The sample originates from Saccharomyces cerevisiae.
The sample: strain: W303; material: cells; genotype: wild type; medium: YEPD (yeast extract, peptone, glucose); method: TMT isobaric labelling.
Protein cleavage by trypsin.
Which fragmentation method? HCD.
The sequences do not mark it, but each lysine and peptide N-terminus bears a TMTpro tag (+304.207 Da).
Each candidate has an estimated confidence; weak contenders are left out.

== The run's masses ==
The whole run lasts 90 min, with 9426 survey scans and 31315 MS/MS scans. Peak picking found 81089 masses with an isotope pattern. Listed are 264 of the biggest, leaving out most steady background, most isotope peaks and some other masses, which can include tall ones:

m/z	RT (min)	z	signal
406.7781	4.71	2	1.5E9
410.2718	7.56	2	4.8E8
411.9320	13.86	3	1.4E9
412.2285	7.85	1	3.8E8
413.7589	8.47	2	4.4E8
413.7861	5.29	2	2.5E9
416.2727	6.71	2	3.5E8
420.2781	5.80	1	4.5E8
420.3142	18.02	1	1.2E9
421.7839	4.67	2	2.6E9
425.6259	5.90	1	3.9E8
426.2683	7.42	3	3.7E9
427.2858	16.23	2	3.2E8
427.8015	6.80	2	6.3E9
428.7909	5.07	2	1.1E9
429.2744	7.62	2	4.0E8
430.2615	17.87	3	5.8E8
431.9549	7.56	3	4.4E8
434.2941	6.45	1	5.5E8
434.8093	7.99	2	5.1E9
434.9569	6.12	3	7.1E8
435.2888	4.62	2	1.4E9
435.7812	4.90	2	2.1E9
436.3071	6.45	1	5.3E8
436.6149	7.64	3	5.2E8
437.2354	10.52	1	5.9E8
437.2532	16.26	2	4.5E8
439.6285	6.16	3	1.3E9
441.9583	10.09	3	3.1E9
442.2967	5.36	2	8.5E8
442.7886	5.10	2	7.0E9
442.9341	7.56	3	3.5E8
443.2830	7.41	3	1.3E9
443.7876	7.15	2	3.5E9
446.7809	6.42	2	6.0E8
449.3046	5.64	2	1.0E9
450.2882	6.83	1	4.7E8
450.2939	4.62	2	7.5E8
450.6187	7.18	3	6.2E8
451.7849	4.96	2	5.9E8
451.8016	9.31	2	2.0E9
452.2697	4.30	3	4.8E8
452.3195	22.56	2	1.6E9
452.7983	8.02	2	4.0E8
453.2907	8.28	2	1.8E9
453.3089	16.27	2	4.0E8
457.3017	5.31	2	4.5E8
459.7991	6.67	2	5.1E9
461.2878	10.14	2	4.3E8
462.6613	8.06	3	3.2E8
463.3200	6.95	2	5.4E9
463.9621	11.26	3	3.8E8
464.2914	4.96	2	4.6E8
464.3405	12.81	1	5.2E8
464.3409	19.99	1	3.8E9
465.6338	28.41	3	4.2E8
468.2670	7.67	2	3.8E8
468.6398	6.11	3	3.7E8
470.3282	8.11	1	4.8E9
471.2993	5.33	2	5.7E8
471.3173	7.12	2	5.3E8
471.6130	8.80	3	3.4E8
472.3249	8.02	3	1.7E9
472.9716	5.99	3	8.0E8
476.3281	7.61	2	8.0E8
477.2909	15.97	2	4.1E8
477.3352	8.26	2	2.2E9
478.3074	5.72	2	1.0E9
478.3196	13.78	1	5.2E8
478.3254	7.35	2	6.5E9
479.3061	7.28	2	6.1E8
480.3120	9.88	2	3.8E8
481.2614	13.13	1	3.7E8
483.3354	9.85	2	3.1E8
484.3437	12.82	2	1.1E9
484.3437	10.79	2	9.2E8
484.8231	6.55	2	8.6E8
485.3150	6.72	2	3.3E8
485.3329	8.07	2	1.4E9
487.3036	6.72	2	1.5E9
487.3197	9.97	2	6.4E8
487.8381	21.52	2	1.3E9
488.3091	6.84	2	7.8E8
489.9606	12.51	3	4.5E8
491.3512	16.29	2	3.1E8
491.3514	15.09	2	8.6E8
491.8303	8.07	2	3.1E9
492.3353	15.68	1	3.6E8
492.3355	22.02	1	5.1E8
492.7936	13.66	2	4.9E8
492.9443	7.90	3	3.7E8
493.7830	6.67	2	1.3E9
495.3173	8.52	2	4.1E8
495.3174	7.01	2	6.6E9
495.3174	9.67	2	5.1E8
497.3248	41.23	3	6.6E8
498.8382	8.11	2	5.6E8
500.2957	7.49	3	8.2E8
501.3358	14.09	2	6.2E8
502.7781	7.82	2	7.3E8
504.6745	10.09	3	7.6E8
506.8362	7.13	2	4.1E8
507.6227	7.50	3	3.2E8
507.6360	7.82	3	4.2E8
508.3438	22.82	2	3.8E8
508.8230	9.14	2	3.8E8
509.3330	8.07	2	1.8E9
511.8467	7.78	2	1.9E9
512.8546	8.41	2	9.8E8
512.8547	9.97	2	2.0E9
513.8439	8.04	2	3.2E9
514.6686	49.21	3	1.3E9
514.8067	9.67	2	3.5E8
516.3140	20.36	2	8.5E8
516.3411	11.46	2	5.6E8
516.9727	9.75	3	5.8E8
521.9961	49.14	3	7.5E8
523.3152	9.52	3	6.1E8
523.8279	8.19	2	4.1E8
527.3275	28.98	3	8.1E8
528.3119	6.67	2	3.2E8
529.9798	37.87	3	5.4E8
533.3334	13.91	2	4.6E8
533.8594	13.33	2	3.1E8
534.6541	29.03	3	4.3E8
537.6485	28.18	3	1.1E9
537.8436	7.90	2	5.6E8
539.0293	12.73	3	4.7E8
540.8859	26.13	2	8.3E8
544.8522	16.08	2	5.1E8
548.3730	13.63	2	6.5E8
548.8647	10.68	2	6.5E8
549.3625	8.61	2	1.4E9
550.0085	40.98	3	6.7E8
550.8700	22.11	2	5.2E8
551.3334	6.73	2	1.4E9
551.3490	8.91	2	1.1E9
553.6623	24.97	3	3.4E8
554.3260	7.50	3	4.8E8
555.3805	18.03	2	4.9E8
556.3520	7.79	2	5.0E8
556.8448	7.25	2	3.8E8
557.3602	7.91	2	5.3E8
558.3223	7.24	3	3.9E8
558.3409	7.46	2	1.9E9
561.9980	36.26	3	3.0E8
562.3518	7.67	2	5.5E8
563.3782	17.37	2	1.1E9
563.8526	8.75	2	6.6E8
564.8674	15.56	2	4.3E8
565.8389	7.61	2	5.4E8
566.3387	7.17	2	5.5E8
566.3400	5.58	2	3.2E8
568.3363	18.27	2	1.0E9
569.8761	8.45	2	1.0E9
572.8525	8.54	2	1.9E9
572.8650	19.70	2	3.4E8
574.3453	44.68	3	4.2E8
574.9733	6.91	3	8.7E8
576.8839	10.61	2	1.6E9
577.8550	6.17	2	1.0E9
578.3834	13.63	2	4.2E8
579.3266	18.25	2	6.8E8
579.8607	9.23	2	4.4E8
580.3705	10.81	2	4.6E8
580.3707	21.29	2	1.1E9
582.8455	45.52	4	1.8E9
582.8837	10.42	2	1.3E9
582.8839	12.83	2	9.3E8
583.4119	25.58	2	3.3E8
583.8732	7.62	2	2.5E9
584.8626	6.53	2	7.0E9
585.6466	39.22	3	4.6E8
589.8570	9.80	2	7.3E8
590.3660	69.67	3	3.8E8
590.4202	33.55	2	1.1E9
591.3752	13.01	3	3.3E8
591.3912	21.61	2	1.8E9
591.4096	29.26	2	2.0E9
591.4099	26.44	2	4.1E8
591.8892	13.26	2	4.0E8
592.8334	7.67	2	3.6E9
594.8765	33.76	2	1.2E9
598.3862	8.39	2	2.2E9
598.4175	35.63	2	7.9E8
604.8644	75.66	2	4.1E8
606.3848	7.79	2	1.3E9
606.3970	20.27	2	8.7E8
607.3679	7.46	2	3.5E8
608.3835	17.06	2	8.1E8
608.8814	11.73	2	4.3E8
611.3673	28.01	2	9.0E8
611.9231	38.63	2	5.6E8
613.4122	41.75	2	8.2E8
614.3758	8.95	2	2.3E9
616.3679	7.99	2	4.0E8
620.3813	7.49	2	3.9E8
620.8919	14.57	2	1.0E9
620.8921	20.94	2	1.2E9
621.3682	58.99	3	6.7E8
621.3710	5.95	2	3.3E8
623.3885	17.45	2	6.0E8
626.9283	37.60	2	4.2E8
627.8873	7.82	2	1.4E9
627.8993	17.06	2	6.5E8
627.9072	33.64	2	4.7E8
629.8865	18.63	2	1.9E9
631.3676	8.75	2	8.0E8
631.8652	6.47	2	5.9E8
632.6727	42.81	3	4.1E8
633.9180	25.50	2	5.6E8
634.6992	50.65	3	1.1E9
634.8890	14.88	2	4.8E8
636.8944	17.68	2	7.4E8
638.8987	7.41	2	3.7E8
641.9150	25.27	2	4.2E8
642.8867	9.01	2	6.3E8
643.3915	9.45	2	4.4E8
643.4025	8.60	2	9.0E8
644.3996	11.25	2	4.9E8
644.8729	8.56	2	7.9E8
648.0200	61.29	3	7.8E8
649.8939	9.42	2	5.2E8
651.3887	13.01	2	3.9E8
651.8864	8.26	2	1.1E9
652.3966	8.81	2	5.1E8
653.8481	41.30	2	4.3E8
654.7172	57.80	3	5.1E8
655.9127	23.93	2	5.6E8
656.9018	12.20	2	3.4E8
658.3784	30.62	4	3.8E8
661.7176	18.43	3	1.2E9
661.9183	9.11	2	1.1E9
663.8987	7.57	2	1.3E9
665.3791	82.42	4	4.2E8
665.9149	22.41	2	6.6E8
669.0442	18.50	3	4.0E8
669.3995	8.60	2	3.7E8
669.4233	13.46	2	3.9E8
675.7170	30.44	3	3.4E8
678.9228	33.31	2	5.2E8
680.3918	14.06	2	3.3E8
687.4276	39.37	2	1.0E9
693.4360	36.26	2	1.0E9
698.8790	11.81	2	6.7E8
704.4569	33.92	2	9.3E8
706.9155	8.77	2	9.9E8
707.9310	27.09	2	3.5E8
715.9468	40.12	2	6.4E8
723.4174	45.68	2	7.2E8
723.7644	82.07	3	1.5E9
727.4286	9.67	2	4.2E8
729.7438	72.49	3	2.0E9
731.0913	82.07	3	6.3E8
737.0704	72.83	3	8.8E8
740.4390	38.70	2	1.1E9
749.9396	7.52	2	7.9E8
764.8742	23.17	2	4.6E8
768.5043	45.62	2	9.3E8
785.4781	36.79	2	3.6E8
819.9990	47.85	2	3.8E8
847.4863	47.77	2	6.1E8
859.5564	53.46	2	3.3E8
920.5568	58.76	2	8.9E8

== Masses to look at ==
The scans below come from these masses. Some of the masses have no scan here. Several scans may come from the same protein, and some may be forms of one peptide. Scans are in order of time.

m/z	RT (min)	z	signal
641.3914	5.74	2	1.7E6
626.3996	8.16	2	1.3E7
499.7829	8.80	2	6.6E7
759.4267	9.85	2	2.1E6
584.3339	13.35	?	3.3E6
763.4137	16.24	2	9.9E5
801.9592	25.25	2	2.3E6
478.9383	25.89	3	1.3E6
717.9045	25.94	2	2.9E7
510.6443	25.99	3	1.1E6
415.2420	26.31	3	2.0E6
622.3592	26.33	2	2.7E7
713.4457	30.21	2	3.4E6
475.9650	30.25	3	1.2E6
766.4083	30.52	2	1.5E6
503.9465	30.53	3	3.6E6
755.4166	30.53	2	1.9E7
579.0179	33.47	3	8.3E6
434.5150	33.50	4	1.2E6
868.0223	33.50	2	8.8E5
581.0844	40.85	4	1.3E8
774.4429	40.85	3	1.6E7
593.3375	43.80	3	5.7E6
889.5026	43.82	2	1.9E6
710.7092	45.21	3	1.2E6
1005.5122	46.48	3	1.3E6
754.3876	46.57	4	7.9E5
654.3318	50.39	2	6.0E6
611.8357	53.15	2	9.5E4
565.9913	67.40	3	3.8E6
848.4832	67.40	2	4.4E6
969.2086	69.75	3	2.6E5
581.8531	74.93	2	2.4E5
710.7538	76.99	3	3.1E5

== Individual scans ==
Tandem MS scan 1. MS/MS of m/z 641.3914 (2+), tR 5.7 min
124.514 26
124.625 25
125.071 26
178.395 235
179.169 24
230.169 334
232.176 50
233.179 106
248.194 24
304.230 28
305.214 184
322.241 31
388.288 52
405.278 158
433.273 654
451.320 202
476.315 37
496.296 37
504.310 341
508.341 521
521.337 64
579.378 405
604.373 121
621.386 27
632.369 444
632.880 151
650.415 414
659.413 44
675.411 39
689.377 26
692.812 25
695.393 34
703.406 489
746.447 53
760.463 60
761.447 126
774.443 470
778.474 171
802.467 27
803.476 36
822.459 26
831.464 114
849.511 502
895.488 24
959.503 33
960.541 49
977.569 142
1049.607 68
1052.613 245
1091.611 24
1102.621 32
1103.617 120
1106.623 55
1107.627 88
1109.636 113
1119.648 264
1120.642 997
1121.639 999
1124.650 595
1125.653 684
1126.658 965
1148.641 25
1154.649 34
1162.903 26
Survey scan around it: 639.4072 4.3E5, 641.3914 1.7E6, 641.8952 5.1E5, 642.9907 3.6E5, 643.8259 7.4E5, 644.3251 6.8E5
Annotation:
tag ion 305.214
a1 405.278
b1 433.273
y1 451.320
a2 476.315
b2 504.310
y2 508.341
y3 579.378
a3 604.373
b3 632.369
prec-NH3++ 632.880
y4 650.415
a4 675.411
b4 703.406
a5 746.447
y5-NH3 761.447
b5 774.443
y5 778.474
b6 831.464
y6 849.511
Assignment: QAQAAGK (good, 95%)
Source protein: Translation machinery-associated protein 46 (TMA46, Q12000)

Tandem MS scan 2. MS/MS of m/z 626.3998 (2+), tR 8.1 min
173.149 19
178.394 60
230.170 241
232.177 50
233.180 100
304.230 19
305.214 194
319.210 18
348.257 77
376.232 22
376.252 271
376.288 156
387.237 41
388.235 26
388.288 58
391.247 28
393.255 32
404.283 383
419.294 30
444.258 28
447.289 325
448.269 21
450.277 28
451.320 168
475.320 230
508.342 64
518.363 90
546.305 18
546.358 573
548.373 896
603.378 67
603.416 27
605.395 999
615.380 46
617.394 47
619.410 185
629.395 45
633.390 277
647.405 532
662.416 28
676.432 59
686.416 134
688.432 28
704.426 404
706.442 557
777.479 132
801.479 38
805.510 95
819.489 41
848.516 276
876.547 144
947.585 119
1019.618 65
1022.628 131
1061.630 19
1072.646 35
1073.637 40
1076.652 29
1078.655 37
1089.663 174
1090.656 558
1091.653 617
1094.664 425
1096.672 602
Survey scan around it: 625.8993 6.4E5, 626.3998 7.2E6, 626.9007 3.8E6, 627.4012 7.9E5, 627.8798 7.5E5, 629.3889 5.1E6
Annotation:
tag ion 305.214
a1 376.288
b1 404.283
y1 451.320
b2 475.320
a3 518.363
b3 546.358
y2 548.373
a4 605.395
b4-H2O 615.380
prec-H2O++ 617.394
y3 619.410
b4 633.390
a5 676.432
b5-H2O 686.416
y4-H2O 688.432
b5 704.426
y4 706.442
y5 777.479
b6 801.479
y6 848.516
Assignment: VAASAPK (firm, 99%)
Source protein: Protein transport protein SBH1 (SBH1, P52870)

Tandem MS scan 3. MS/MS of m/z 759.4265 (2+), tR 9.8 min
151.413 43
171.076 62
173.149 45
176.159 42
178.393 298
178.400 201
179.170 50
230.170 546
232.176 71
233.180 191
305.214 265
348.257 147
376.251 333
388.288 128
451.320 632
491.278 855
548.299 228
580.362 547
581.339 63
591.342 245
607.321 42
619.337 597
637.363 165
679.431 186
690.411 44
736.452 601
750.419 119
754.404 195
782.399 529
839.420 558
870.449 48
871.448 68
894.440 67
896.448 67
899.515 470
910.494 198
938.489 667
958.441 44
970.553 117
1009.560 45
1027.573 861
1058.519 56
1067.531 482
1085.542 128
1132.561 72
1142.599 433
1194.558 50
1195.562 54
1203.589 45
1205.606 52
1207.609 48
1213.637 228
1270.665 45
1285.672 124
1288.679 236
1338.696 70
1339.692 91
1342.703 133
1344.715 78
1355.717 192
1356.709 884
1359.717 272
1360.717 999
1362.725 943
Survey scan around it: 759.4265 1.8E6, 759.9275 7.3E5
Annotation:
tag ion 305.214
a1 348.257
b1 376.251
y1 451.320
b2 491.278
b3 548.299
y2 580.362
a4 591.342
b4 619.337
y3 679.431
y4 736.452
prec-H2O++ 750.419
a5 754.404
b5 782.399
b6 839.420
y5 899.515
a7 910.494
b7 938.489
y6 970.553
y7-H2O 1009.560
y7 1027.573
b8 1067.531
y8 1142.599
Assignment: ADGAYGVEK (firm, 99%)
Source protein: Probable family 17 glucosidase SCW4 (SCW4, P53334)

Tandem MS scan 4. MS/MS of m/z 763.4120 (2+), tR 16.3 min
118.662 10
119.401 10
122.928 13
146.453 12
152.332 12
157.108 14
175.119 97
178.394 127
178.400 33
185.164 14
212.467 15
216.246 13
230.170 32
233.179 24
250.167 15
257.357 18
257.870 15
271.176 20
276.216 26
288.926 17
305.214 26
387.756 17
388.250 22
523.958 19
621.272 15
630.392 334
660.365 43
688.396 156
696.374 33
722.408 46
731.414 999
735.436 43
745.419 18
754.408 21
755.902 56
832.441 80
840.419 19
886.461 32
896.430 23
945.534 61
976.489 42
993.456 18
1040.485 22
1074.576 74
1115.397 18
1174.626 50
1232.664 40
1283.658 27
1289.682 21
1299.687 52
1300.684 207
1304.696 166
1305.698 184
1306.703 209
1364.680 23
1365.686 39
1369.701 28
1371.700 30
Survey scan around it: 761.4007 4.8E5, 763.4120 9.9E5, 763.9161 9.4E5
Annotation:
y1-H2O 157.108
y1 175.119
y2-NH3 271.176
tag ion 305.214
y6 630.392
prec-CH4SO++ 731.414
y7 745.419
prec-H2O++ 754.408
b5 896.430
y9 945.534
b7-CH4SO 976.489
b7 1040.485
y10 1074.576
b9-CH4SO 1174.626
Assignment: M[Oxidation]ELSDGSVVIR (firm, 99%)
Source protein: Large ribosomal subunit protein bL31m (MRPL36, P36531)

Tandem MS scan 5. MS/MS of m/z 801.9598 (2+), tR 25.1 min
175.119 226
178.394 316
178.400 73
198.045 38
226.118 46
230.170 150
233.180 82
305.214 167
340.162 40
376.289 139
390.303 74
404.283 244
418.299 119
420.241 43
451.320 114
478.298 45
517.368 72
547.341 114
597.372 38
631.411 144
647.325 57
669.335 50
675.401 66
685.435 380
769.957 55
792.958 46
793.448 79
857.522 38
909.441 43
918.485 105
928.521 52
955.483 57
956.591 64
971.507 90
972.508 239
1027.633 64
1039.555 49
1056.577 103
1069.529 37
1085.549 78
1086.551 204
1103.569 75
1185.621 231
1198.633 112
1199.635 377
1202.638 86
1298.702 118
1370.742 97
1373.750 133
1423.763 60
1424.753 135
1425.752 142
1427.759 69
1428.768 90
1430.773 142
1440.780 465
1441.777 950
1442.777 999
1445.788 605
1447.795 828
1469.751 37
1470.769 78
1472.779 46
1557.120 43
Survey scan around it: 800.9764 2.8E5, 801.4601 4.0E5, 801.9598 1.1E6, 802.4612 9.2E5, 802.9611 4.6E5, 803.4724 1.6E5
Annotation:
y1 175.119
tag ion 305.214
a1 390.303
b1 418.299
b2 547.341
y5-NH3 597.372
b3 675.401
y6 685.435
prec-H2O++ 792.958
prec-NH3++ 793.448
b5 918.485
y8 928.521
b6-H2O 971.507
y9-NH3 1039.555
y9 1056.577
b7-H2O 1085.549
b7 1103.569
y10 1185.621
b8 1202.638
b9-NH3 1298.702
Assignment: LEQQDANVILR (good, 95%)
Source protein: Class E vacuolar protein-sorting machinery protein HSE1 (HSE1, P38753)

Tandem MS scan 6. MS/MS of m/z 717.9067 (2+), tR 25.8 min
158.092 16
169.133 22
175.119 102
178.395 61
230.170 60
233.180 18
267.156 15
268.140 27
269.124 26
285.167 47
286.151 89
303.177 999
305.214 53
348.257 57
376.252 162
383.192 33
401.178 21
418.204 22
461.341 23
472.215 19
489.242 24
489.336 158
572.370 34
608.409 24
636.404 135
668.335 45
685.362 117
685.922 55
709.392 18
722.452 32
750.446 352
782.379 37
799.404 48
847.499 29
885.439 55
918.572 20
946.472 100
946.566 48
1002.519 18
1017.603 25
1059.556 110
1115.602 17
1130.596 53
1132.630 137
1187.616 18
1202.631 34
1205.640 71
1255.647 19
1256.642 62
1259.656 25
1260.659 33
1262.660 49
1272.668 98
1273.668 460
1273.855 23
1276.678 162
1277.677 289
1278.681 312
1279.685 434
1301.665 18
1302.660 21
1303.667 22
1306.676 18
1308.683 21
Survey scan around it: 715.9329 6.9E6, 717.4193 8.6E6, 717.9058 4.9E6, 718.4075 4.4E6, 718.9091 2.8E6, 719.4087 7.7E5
Annotation:
y1-NH3 158.092
y1 175.119
y2-H2O 285.167
y2-NH3 286.151
y2 303.177
tag ion 305.214
a1 348.257
b1 376.252
internal PVAD 383.192
y3-NH3 401.178
y3 418.204
a2 461.341
y4-NH3 472.215
y4 489.242
b2 489.336
a3 608.409
b3 636.404
y6-NH3 668.335
y6 685.362
prec-NH3++ 709.392
a4 722.452
b4 750.446
y7-NH3 782.379
y7 799.404
b5 847.499
a6 918.572
y8 946.472
b6 946.566
b7 1017.603
y9 1059.556
b8-NH3 1115.602
b8 1132.630
Assignment: ALFNPVADQR (firm, 99%)
Source protein: Translation machinery-associated protein 46 (TMA46, Q12000)

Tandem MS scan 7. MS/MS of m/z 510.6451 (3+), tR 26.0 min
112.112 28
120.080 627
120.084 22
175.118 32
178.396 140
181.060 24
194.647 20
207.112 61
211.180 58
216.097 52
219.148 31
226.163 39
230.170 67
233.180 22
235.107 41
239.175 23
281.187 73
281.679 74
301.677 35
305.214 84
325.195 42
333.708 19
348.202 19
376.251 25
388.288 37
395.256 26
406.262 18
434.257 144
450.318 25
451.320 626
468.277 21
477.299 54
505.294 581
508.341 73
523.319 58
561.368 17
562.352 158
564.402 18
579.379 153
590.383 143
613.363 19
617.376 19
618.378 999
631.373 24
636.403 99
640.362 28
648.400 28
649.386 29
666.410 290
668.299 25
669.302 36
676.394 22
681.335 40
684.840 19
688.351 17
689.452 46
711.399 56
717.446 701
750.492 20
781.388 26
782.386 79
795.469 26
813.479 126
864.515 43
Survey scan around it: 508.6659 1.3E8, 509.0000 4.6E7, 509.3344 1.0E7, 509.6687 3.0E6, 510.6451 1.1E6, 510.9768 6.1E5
Annotation:
imm F 120.080
internal FS-CO 207.112
internal SQ 216.097
y1++ 226.163
internal FS 235.107
y2-NH3++ 281.679
tag ion 305.214
y3-NH3++ 325.195
y3++ 333.708
a1 406.262
b1 434.257
y1 451.320
a2 477.299
b2 505.294
y2-H2O 561.368
y2-NH3 562.352
y2 579.379
a3 590.383
b3 618.378
y3-H2O 648.400
y3-NH3 649.386
y3 666.410
a4 689.452
b4 717.446
y4-H2O 795.469
y4 813.479
b5 864.515
Assignment: EAIVFSQK (firm, 99%)
Source protein: Class E vacuolar protein-sorting machinery protein HSE1 (HSE1, P38753)

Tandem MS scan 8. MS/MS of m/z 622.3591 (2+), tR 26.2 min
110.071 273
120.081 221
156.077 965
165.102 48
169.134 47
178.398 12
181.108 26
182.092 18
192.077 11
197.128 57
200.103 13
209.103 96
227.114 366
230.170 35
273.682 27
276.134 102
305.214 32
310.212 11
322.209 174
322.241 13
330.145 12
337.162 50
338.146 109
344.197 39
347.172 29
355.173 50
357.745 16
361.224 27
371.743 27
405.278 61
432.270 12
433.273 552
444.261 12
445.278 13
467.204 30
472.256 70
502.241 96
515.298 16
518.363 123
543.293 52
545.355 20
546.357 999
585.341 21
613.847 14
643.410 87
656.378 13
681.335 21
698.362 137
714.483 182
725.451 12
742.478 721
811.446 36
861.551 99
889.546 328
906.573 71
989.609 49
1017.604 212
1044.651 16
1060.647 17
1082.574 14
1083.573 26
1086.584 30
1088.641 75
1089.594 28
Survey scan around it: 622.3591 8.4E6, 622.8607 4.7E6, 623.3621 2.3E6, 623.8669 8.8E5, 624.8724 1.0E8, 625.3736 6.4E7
Annotation:
imm H 110.071
imm F 120.081
y1 156.077
internal PV-CO 169.134
internal PV 197.128
internal QA 200.103
y2-H2O 209.103
y2 227.114
internal FQ 276.134
tag ion 305.214
internal LPV 310.212
y3-H2O 337.162
y3-NH3 338.146
internal PVF 344.197
internal FQA 347.172
y3 355.173
a1 405.278
b1 433.273
internal PVFQ 472.256
y4 502.241
a2 518.363
internal PVFQA 543.293
b2 546.357
prec-NH3++ 613.847
b3 643.410
y6-NH3 681.335
y6 698.362
a4 714.483
b4-NH3 725.451
b4 742.478
y7 811.446
a5 861.551
b5 889.546
a6 989.609
b6 1017.604
a7 1060.647
b7 1088.641
Assignment: QLPVFQAH (firm, 99%)
Source protein: Reticulon-like protein 1 (RTN1, Q04947)

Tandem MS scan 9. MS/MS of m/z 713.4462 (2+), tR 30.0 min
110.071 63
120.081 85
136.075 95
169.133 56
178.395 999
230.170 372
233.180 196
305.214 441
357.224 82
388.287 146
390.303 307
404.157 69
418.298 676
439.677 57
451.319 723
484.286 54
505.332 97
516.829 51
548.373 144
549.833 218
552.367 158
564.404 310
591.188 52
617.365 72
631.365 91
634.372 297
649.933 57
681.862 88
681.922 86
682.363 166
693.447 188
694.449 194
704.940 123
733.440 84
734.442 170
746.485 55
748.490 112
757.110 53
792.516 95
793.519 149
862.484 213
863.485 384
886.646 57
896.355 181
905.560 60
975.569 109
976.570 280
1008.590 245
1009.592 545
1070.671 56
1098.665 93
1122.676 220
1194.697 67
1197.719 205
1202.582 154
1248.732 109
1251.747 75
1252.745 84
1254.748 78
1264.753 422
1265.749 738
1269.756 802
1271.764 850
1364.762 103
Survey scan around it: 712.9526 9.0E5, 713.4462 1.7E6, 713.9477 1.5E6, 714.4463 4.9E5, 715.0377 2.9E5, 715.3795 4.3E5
Annotation:
tag ion 305.214
a1 390.303
b1 418.298
y1 451.319
b2 505.332
y2 564.404
b3 634.372
y3 693.447
b4 733.440
y4 792.516
b5 862.484
b6 975.569
y6 1008.590
Assignment: ISEVELK (good, 90%)
Source protein: Uncharacterized protein YIL002W-A (YIL002W-A, Q3E7Z5)

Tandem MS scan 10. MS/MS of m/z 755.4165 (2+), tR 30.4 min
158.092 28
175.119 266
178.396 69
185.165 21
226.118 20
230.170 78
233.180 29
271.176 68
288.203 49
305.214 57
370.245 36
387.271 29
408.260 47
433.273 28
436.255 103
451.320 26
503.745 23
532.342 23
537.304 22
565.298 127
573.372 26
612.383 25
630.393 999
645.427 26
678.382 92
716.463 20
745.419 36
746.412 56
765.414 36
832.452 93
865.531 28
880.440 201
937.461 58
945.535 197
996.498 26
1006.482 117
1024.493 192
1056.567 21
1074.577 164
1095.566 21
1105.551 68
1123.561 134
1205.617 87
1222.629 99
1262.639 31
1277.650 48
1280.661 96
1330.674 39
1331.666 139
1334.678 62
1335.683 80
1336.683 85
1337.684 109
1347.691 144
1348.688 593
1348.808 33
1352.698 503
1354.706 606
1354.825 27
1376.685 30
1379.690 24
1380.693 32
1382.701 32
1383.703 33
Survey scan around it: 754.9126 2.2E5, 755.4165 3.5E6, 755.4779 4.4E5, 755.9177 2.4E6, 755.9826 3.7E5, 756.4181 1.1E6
Relative to scan 4, this peptide measures about 15.99 Da lighter. The peaks in common include that scan's y1, y6, y7, y9 and y10. Moved by the same mass: scan 4's b5 to 880.440, b7 to 1024.493.
Annotation:
y1-NH3 158.092
y1 175.119
y2-NH3 271.176
y2 288.203
tag ion 305.214
y3-NH3 370.245
y3 387.271
a1 408.260
b1 436.255
a2 537.304
b2 565.298
y5 573.372
y6-H2O 612.383
y6 630.393
b3 678.382
y7 745.419
prec-H2O++ 746.412
b4 765.414
y8 832.452
b5 880.440
b6 937.461
y9 945.535
a7 996.498
b7-H2O 1006.482
b7 1024.493
y10-H2O 1056.567
y10 1074.577
a8 1095.566
b8-H2O 1105.551
b8 1123.561
b9 1222.629
Assignment: MELSDGSVVIR (firm, 99%)
Source protein: Large ribosomal subunit protein bL31m (MRPL36, P36531)

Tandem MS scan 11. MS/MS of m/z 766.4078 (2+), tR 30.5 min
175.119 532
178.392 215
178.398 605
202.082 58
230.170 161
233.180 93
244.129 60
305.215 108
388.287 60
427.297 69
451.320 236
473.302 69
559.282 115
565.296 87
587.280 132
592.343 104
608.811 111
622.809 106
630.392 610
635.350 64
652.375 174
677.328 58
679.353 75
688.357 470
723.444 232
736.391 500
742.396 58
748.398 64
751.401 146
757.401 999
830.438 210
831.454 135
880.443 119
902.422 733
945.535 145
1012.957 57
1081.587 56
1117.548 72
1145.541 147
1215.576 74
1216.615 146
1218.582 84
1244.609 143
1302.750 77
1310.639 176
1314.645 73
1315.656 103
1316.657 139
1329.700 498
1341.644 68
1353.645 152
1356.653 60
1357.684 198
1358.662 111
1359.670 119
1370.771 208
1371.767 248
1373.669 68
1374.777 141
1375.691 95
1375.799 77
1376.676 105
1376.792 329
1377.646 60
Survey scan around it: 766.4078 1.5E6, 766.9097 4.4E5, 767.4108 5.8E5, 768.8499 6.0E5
Compared with scan 10, this peptide measures about 21.98 Da heavier. Recurring here: that scan's y1, y6 and y9. Moved by the same mass: that scan's b2 to 587.280, b5 to 902.422, b8 to 1145.541, b9 to 1244.609.
Annotation:
y1 175.119
internal GSV 244.129
tag ion 305.215
a2 559.282
b2 587.280
y6 630.392
prec-H2O++ 757.401
b5 902.422
y9 945.535
a8 1117.548
b8 1145.541
a9 1216.615
b9 1244.609
a10 1329.700
b10 1357.684
Assignment: MELSDGSVVIR and a sodium ion in place of a proton (+21.982 Da), position not fixed by the fragments (good, 90%)
Source protein: Large ribosomal subunit protein bL31m (MRPL36, P36531)

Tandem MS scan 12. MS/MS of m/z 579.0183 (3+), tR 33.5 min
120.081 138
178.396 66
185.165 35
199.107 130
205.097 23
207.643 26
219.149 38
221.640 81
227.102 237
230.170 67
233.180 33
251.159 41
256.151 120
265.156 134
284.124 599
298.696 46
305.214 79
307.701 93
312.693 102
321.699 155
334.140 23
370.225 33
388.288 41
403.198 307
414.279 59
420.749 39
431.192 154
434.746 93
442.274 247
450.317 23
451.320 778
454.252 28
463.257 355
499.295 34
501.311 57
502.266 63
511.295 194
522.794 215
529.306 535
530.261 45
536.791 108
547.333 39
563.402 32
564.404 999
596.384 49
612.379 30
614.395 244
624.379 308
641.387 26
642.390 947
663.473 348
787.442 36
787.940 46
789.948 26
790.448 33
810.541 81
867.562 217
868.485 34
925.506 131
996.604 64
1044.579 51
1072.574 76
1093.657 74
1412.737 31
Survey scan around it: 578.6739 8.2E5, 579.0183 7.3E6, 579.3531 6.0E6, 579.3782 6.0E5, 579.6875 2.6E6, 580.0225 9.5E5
Annotation:
imm F 120.081
internal PE-CO 199.107
internal GF 205.097
b1++ 221.640
internal PE 227.102
b2-H2O++ 256.151
b2++ 265.156
internal PEG 284.124
tag ion 305.214
b3-H2O++ 312.693
b3++ 321.699
internal EGF 334.140
b4++ 370.225
a1 414.279
internal PEGF 431.192
b5++ 434.746
b1 442.274
y1 451.320
b6-H2O++ 454.252
b6++ 463.257
a2 501.311
b2-H2O 511.295
b2 529.306
internal PEGFV 530.261
b7++ 536.791
y7++ 547.333
y2 564.404
a3 614.395
b3-H2O 624.379
b3 642.390
y3 663.473
y4 810.541
y5 867.562
b5 868.485
b6 925.506
y6 996.604
a7 1044.579
b7 1072.574
y7 1093.657
Assignment: HSLPEGFVLK (firm, 99%)
Source protein: Translation machinery-associated protein 46 (TMA46, Q12000)

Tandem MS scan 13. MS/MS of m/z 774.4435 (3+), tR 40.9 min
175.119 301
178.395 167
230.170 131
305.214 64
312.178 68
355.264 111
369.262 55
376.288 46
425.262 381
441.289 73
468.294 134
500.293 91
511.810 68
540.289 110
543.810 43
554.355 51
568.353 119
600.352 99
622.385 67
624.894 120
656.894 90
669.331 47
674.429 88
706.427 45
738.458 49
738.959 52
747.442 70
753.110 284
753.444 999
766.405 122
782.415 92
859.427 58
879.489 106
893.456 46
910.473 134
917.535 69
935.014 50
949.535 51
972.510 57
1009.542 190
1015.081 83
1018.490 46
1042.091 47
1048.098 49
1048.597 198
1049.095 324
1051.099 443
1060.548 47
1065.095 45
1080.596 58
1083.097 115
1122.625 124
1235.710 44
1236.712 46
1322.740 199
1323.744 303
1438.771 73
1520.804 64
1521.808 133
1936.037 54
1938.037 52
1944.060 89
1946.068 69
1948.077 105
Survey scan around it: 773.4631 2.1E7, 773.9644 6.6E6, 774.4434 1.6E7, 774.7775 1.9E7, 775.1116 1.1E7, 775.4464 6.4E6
Annotation:
y1 175.119
tag ion 305.214
y2 312.178
b1++ 369.262
y3 425.262
b3++ 500.293
y4 540.289
b4++ 543.810
b5++ 600.352
b6++ 656.894
y5 669.331
b7++ 706.427
prec-CH4SO+++ 753.110
y6 782.415
y7 910.473
y8 1009.542
b13-H2O++ 1065.095
y9 1122.625
y10 1235.710
y10 M+1 1236.712
y11 1322.740
y11 M+1 1323.744
y13-CH4SO 1520.804
Assignment: KM[Oxidation]DSLLVQLEDLHR (firm, 99%)
Source protein: Uncharacterized protein YIL002W-A (YIL002W-A, Q3E7Z5)

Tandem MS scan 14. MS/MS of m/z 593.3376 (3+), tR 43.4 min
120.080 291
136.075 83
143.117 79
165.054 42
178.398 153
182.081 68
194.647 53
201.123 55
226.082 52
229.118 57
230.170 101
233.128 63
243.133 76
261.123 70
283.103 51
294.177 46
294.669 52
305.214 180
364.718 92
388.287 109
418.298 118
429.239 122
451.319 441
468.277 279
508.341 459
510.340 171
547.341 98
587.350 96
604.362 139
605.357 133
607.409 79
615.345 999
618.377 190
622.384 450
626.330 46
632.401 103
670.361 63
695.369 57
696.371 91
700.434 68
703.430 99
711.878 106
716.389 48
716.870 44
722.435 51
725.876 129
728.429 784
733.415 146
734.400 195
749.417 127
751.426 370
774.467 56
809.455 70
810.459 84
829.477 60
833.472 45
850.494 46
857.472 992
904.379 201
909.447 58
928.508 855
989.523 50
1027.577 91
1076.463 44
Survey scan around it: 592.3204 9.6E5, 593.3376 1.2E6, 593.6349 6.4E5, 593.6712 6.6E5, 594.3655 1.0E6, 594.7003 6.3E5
Annotation:
imm F 120.080
imm Y 136.075
internal VE-CO 201.123
internal VE 229.118
internal IE 243.133
tag ion 305.214
y1 451.319
b1 468.277
y2 508.341
a2 587.350
y3-NH3 605.357
b2 615.345
y3 622.384
a3 700.434
b3 728.429
y4-H2O 733.415
y4-NH3 734.400
y4 751.426
a4 829.477
y5-NH3 833.472
y5 850.494
b4 857.472
b5 928.508
b6 1027.577
Assignment: YFIEAVENGK (firm, 99%)
Source protein: Translation machinery-associated protein 46 (TMA46, Q12000)

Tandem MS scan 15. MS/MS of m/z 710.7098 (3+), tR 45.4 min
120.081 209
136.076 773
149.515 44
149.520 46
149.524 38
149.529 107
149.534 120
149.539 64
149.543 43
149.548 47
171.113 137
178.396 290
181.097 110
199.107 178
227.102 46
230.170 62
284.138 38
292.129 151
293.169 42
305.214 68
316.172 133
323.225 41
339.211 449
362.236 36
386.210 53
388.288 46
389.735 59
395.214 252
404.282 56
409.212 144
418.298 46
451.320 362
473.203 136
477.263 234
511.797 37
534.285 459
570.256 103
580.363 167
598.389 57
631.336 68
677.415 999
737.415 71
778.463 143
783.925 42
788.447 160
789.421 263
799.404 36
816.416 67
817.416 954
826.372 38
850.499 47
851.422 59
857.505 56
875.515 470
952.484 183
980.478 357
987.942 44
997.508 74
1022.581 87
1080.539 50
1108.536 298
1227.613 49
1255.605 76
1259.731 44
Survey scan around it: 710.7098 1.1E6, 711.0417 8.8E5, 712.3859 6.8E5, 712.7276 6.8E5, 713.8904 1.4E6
Annotation: no assignments
Assignment: unknown

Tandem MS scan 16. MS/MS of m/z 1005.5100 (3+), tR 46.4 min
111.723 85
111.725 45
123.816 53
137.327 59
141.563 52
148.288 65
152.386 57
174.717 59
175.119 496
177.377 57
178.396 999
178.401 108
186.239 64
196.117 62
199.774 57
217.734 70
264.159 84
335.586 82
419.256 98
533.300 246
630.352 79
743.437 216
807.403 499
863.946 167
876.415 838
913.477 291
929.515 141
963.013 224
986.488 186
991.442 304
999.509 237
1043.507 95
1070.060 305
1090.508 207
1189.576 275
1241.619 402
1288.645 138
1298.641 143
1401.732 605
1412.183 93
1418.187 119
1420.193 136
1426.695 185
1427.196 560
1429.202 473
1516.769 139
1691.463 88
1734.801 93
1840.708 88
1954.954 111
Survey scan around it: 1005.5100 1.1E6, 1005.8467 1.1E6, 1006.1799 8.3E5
Annotation:
y1 175.119
b1 419.256
b2 533.300
b3 630.352
b4 743.437
b11++ 807.403
b12++ 863.946
y9 876.415
b13++ 913.477
b5 929.515
b14++ 963.013
y19++ 986.488
y10 991.442
prec-H2O+++ 999.509
y20++ 1043.507
b16++ 1070.060
y11 1090.508
y12 1189.576
y23++ 1241.619
y13 1288.645
y24++ 1298.641
y14 1401.732
b24-NH3++ 1412.183
y15 1516.769
y19-NH3 1954.954
Assignment: NNPLWNPSRDDLVVVDANSGGSLDR (firm, 99%)
Source protein: Large ribosomal subunit protein bL31m (MRPL36, P36531)

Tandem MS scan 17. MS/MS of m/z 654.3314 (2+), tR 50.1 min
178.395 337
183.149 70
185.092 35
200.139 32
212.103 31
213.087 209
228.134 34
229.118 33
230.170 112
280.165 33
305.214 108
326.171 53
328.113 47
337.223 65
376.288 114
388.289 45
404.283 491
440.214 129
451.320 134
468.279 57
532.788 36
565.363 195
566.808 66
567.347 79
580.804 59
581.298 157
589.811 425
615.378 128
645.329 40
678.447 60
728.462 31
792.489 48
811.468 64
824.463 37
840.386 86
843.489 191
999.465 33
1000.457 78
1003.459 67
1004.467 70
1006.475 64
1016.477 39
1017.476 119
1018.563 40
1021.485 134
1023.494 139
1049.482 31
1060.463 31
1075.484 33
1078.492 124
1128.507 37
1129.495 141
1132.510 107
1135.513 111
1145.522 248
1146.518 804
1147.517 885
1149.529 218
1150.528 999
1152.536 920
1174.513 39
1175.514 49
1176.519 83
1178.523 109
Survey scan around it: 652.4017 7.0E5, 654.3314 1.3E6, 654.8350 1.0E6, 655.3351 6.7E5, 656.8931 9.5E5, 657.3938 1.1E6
Annotation: no assignments
Assignment: not identified

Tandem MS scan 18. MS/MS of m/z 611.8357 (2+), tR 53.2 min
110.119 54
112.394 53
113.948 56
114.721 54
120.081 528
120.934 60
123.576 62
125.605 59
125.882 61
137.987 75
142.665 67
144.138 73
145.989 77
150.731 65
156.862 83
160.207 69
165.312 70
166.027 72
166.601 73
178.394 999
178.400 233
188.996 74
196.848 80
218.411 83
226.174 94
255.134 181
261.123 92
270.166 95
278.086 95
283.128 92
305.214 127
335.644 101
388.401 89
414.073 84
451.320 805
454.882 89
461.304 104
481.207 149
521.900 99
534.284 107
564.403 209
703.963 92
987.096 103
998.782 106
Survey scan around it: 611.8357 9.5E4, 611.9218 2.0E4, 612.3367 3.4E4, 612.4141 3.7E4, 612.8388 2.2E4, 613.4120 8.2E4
Annotation: no assignments
Assignment: no reliable match

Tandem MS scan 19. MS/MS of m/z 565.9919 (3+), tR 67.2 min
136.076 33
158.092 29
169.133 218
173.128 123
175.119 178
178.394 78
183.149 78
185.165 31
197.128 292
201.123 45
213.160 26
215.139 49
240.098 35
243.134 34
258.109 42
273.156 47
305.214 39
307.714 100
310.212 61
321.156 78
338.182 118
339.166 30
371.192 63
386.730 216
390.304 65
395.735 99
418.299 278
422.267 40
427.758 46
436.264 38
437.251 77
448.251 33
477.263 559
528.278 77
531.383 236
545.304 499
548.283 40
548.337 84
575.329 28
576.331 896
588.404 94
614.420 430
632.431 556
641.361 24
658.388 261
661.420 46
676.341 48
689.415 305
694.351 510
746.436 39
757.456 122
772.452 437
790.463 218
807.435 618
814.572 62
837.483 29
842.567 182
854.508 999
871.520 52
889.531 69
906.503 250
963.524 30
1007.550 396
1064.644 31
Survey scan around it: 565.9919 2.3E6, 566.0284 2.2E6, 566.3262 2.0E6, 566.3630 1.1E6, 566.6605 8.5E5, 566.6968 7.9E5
Annotation:
imm Y 136.076
y1-NH3 158.092
internal TV-CO 173.128
y1 175.119
internal VI-CO 185.165
internal IT-H2O 197.128
internal TV 201.123
internal VI 213.160
internal IT 215.139
internal EQ-H2O 240.098
internal LE 243.134
internal EQ 258.109
tag ion 305.214
y2-NH3 321.156
y2 338.182
y5-NH3++ 339.166
internal LEQ 371.192
y3 437.251
b2 477.263
y4-NH3 548.283
a3 548.337
b3 576.331
a4 661.420
y5-H2O 676.341
b4 689.415
y5 694.351
b5-H2O 772.452
b5 790.463
y6 807.435
b6-H2O 871.520
b6 889.531
y7 906.503
y8 1007.550
Assignment: GDVITVLEQVYR (firm, 99%)
Source protein: Class E vacuolar protein-sorting machinery protein HSE1 (HSE1, P38753)

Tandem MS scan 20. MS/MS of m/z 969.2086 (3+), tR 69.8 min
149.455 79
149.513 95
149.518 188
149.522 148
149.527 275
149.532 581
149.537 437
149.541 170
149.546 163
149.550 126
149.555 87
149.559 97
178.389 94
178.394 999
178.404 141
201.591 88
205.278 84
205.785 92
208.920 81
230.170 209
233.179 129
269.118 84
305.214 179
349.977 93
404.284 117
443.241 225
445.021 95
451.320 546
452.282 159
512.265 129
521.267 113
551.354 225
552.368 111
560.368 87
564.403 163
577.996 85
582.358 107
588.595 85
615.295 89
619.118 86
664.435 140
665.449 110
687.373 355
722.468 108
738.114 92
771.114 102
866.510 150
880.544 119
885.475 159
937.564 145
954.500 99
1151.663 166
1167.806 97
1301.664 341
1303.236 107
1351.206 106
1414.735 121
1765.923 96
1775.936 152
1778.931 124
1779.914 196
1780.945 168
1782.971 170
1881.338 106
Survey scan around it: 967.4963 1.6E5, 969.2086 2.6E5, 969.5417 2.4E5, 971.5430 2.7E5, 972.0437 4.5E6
Annotation:
tag ion 305.214
y1 451.320
y2 564.403
internal PTSSLE 615.295
y3 665.449
b4 687.373
y5 880.544
b6 885.475
y6 937.564
b7-H2O 954.500
y8 1151.663
b10 1301.664
b11 1414.735
Assignment: NGPNPTSSLEIINIDVGTNTLK (good, 90%)
Source protein: U3 small nucleolar RNA-associated protein 8 (UTP8, P53276)

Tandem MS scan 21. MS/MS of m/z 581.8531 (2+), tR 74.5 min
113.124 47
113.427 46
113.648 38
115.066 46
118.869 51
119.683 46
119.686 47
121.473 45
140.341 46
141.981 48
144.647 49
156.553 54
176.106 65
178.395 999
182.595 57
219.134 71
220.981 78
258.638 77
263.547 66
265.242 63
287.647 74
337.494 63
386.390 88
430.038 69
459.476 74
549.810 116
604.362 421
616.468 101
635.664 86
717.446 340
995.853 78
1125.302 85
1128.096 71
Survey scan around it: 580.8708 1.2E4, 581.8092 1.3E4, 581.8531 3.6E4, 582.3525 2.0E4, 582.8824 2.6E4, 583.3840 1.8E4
Annotation:
y2 219.134
b3 604.362
b4 717.446
Assignment: ALDLLNSI (good, 90%)
Source protein: Vacuolar protein sorting-associated protein VTA1 (VTA1, Q06263)

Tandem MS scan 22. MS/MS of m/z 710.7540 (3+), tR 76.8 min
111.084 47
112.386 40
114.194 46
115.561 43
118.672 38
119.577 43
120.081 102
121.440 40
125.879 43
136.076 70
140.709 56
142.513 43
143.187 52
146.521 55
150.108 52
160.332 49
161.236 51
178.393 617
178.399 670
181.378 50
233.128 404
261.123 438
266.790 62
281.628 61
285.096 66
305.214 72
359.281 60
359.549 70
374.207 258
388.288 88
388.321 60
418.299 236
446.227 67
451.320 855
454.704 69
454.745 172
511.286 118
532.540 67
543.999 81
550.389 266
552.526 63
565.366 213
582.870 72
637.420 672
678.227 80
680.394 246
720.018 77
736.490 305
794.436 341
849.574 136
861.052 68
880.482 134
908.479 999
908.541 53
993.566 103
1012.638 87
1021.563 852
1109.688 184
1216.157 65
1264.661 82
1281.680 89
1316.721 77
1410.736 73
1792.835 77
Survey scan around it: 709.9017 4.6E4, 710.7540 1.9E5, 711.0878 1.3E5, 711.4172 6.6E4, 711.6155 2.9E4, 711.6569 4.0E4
Annotation:
imm F 120.081
imm Y 136.076
internal PY-CO 233.128
internal PY 261.123
tag ion 305.214
internal LPY 374.207
b1 418.299
y1 451.320
y2 550.389
b2 565.366
y3 637.420
b3 680.394
y4 736.490
b4 794.436
y5 849.574
a5 880.482
b5 908.479
a6 993.566
y6 1012.638
b6 1021.563
y7 1109.688
b8-NH3 1264.661
b8 1281.680
Assignment: LFDNNLPYLVSVK (firm, 99%)
Source protein: DNA mismatch repair protein HSM3 (HSM3, P38348)

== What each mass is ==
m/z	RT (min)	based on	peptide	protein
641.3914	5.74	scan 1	QAQAAGK	TMA46
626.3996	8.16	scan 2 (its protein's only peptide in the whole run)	VAASAPK	SBH1 (rests on one peptide)
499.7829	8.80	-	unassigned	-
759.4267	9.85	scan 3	ADGAYGVEK	SCW4
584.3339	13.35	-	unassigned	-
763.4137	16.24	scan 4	M[Oxidation]ELSDGSVVIR	MRPL36
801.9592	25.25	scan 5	LEQQDANVILR	HSE1
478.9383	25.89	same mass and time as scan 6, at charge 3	ALFNPVADQR	TMA46
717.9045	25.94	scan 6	ALFNPVADQR	TMA46
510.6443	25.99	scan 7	EAIVFSQK	HSE1
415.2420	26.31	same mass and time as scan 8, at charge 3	QLPVFQAH	RTN1
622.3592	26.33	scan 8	QLPVFQAH	RTN1
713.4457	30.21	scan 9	ISEVELK	YIL002W-A
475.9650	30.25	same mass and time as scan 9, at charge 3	ISEVELK	YIL002W-A
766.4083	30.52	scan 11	MELSDGSVVIR plus a sodium ion in place of a proton (+21.982 Da), site not determined	MRPL36
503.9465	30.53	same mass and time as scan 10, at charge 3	MELSDGSVVIR	MRPL36
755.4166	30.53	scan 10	MELSDGSVVIR	MRPL36
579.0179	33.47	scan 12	HSLPEGFVLK	TMA46
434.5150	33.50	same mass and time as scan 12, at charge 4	HSLPEGFVLK	TMA46
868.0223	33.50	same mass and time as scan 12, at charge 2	HSLPEGFVLK	TMA46
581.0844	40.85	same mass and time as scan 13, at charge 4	KM[Oxidation]DSLLVQLEDLHR	YIL002W-A
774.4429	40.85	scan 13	KM[Oxidation]DSLLVQLEDLHR	YIL002W-A
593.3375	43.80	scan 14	YFIEAVENGK	TMA46
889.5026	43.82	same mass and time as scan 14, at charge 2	YFIEAVENGK	TMA46
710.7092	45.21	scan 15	unassigned	-
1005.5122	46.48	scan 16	NNPLWNPSRDDLVVVDANSGGSLDR	MRPL36
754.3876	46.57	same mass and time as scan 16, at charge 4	NNPLWNPSRDDLVVVDANSGGSLDR	MRPL36
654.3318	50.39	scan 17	unassigned	-
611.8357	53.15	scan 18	unassigned	-
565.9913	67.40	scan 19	GDVITVLEQVYR	HSE1
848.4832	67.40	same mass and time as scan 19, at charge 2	GDVITVLEQVYR	HSE1
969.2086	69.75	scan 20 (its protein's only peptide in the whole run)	NGPNPTSSLEIINIDVGTNTLK	UTP8 (rests on one peptide)
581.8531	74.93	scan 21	ALDLLNSI	VTA1
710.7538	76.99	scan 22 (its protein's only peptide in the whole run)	LFDNNLPYLVSVK	HSM3 (rests on one peptide)

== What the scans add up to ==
- Scans 1, 6, 12 and 14: 4 peptides of Translation machinery-associated protein 46 (TMA46, Q12000). These scans cover residues 8-14, 72-81, 166-175 and 193-202 of its 345 residues.
- Scans 4, 10, 11 and 16: 2 peptides of Large ribosomal subunit protein bL31m (MRPL36, P36531). These scans cover residues 49-59 and 76-100 of its 177 residues.
- Scans 5, 7 and 19: 3 peptides of Class E vacuolar protein-sorting machinery protein HSE1 (HSE1, P38753). These scans cover residues 54-64, 241-252 and 289-296 of its 452 residues.
- Scans 9 and 13: 2 peptides of Uncharacterized protein YIL002W-A (YIL002W-A, Q3E7Z5). These scans cover residues 31-37 and 44-57 of its 69 residues.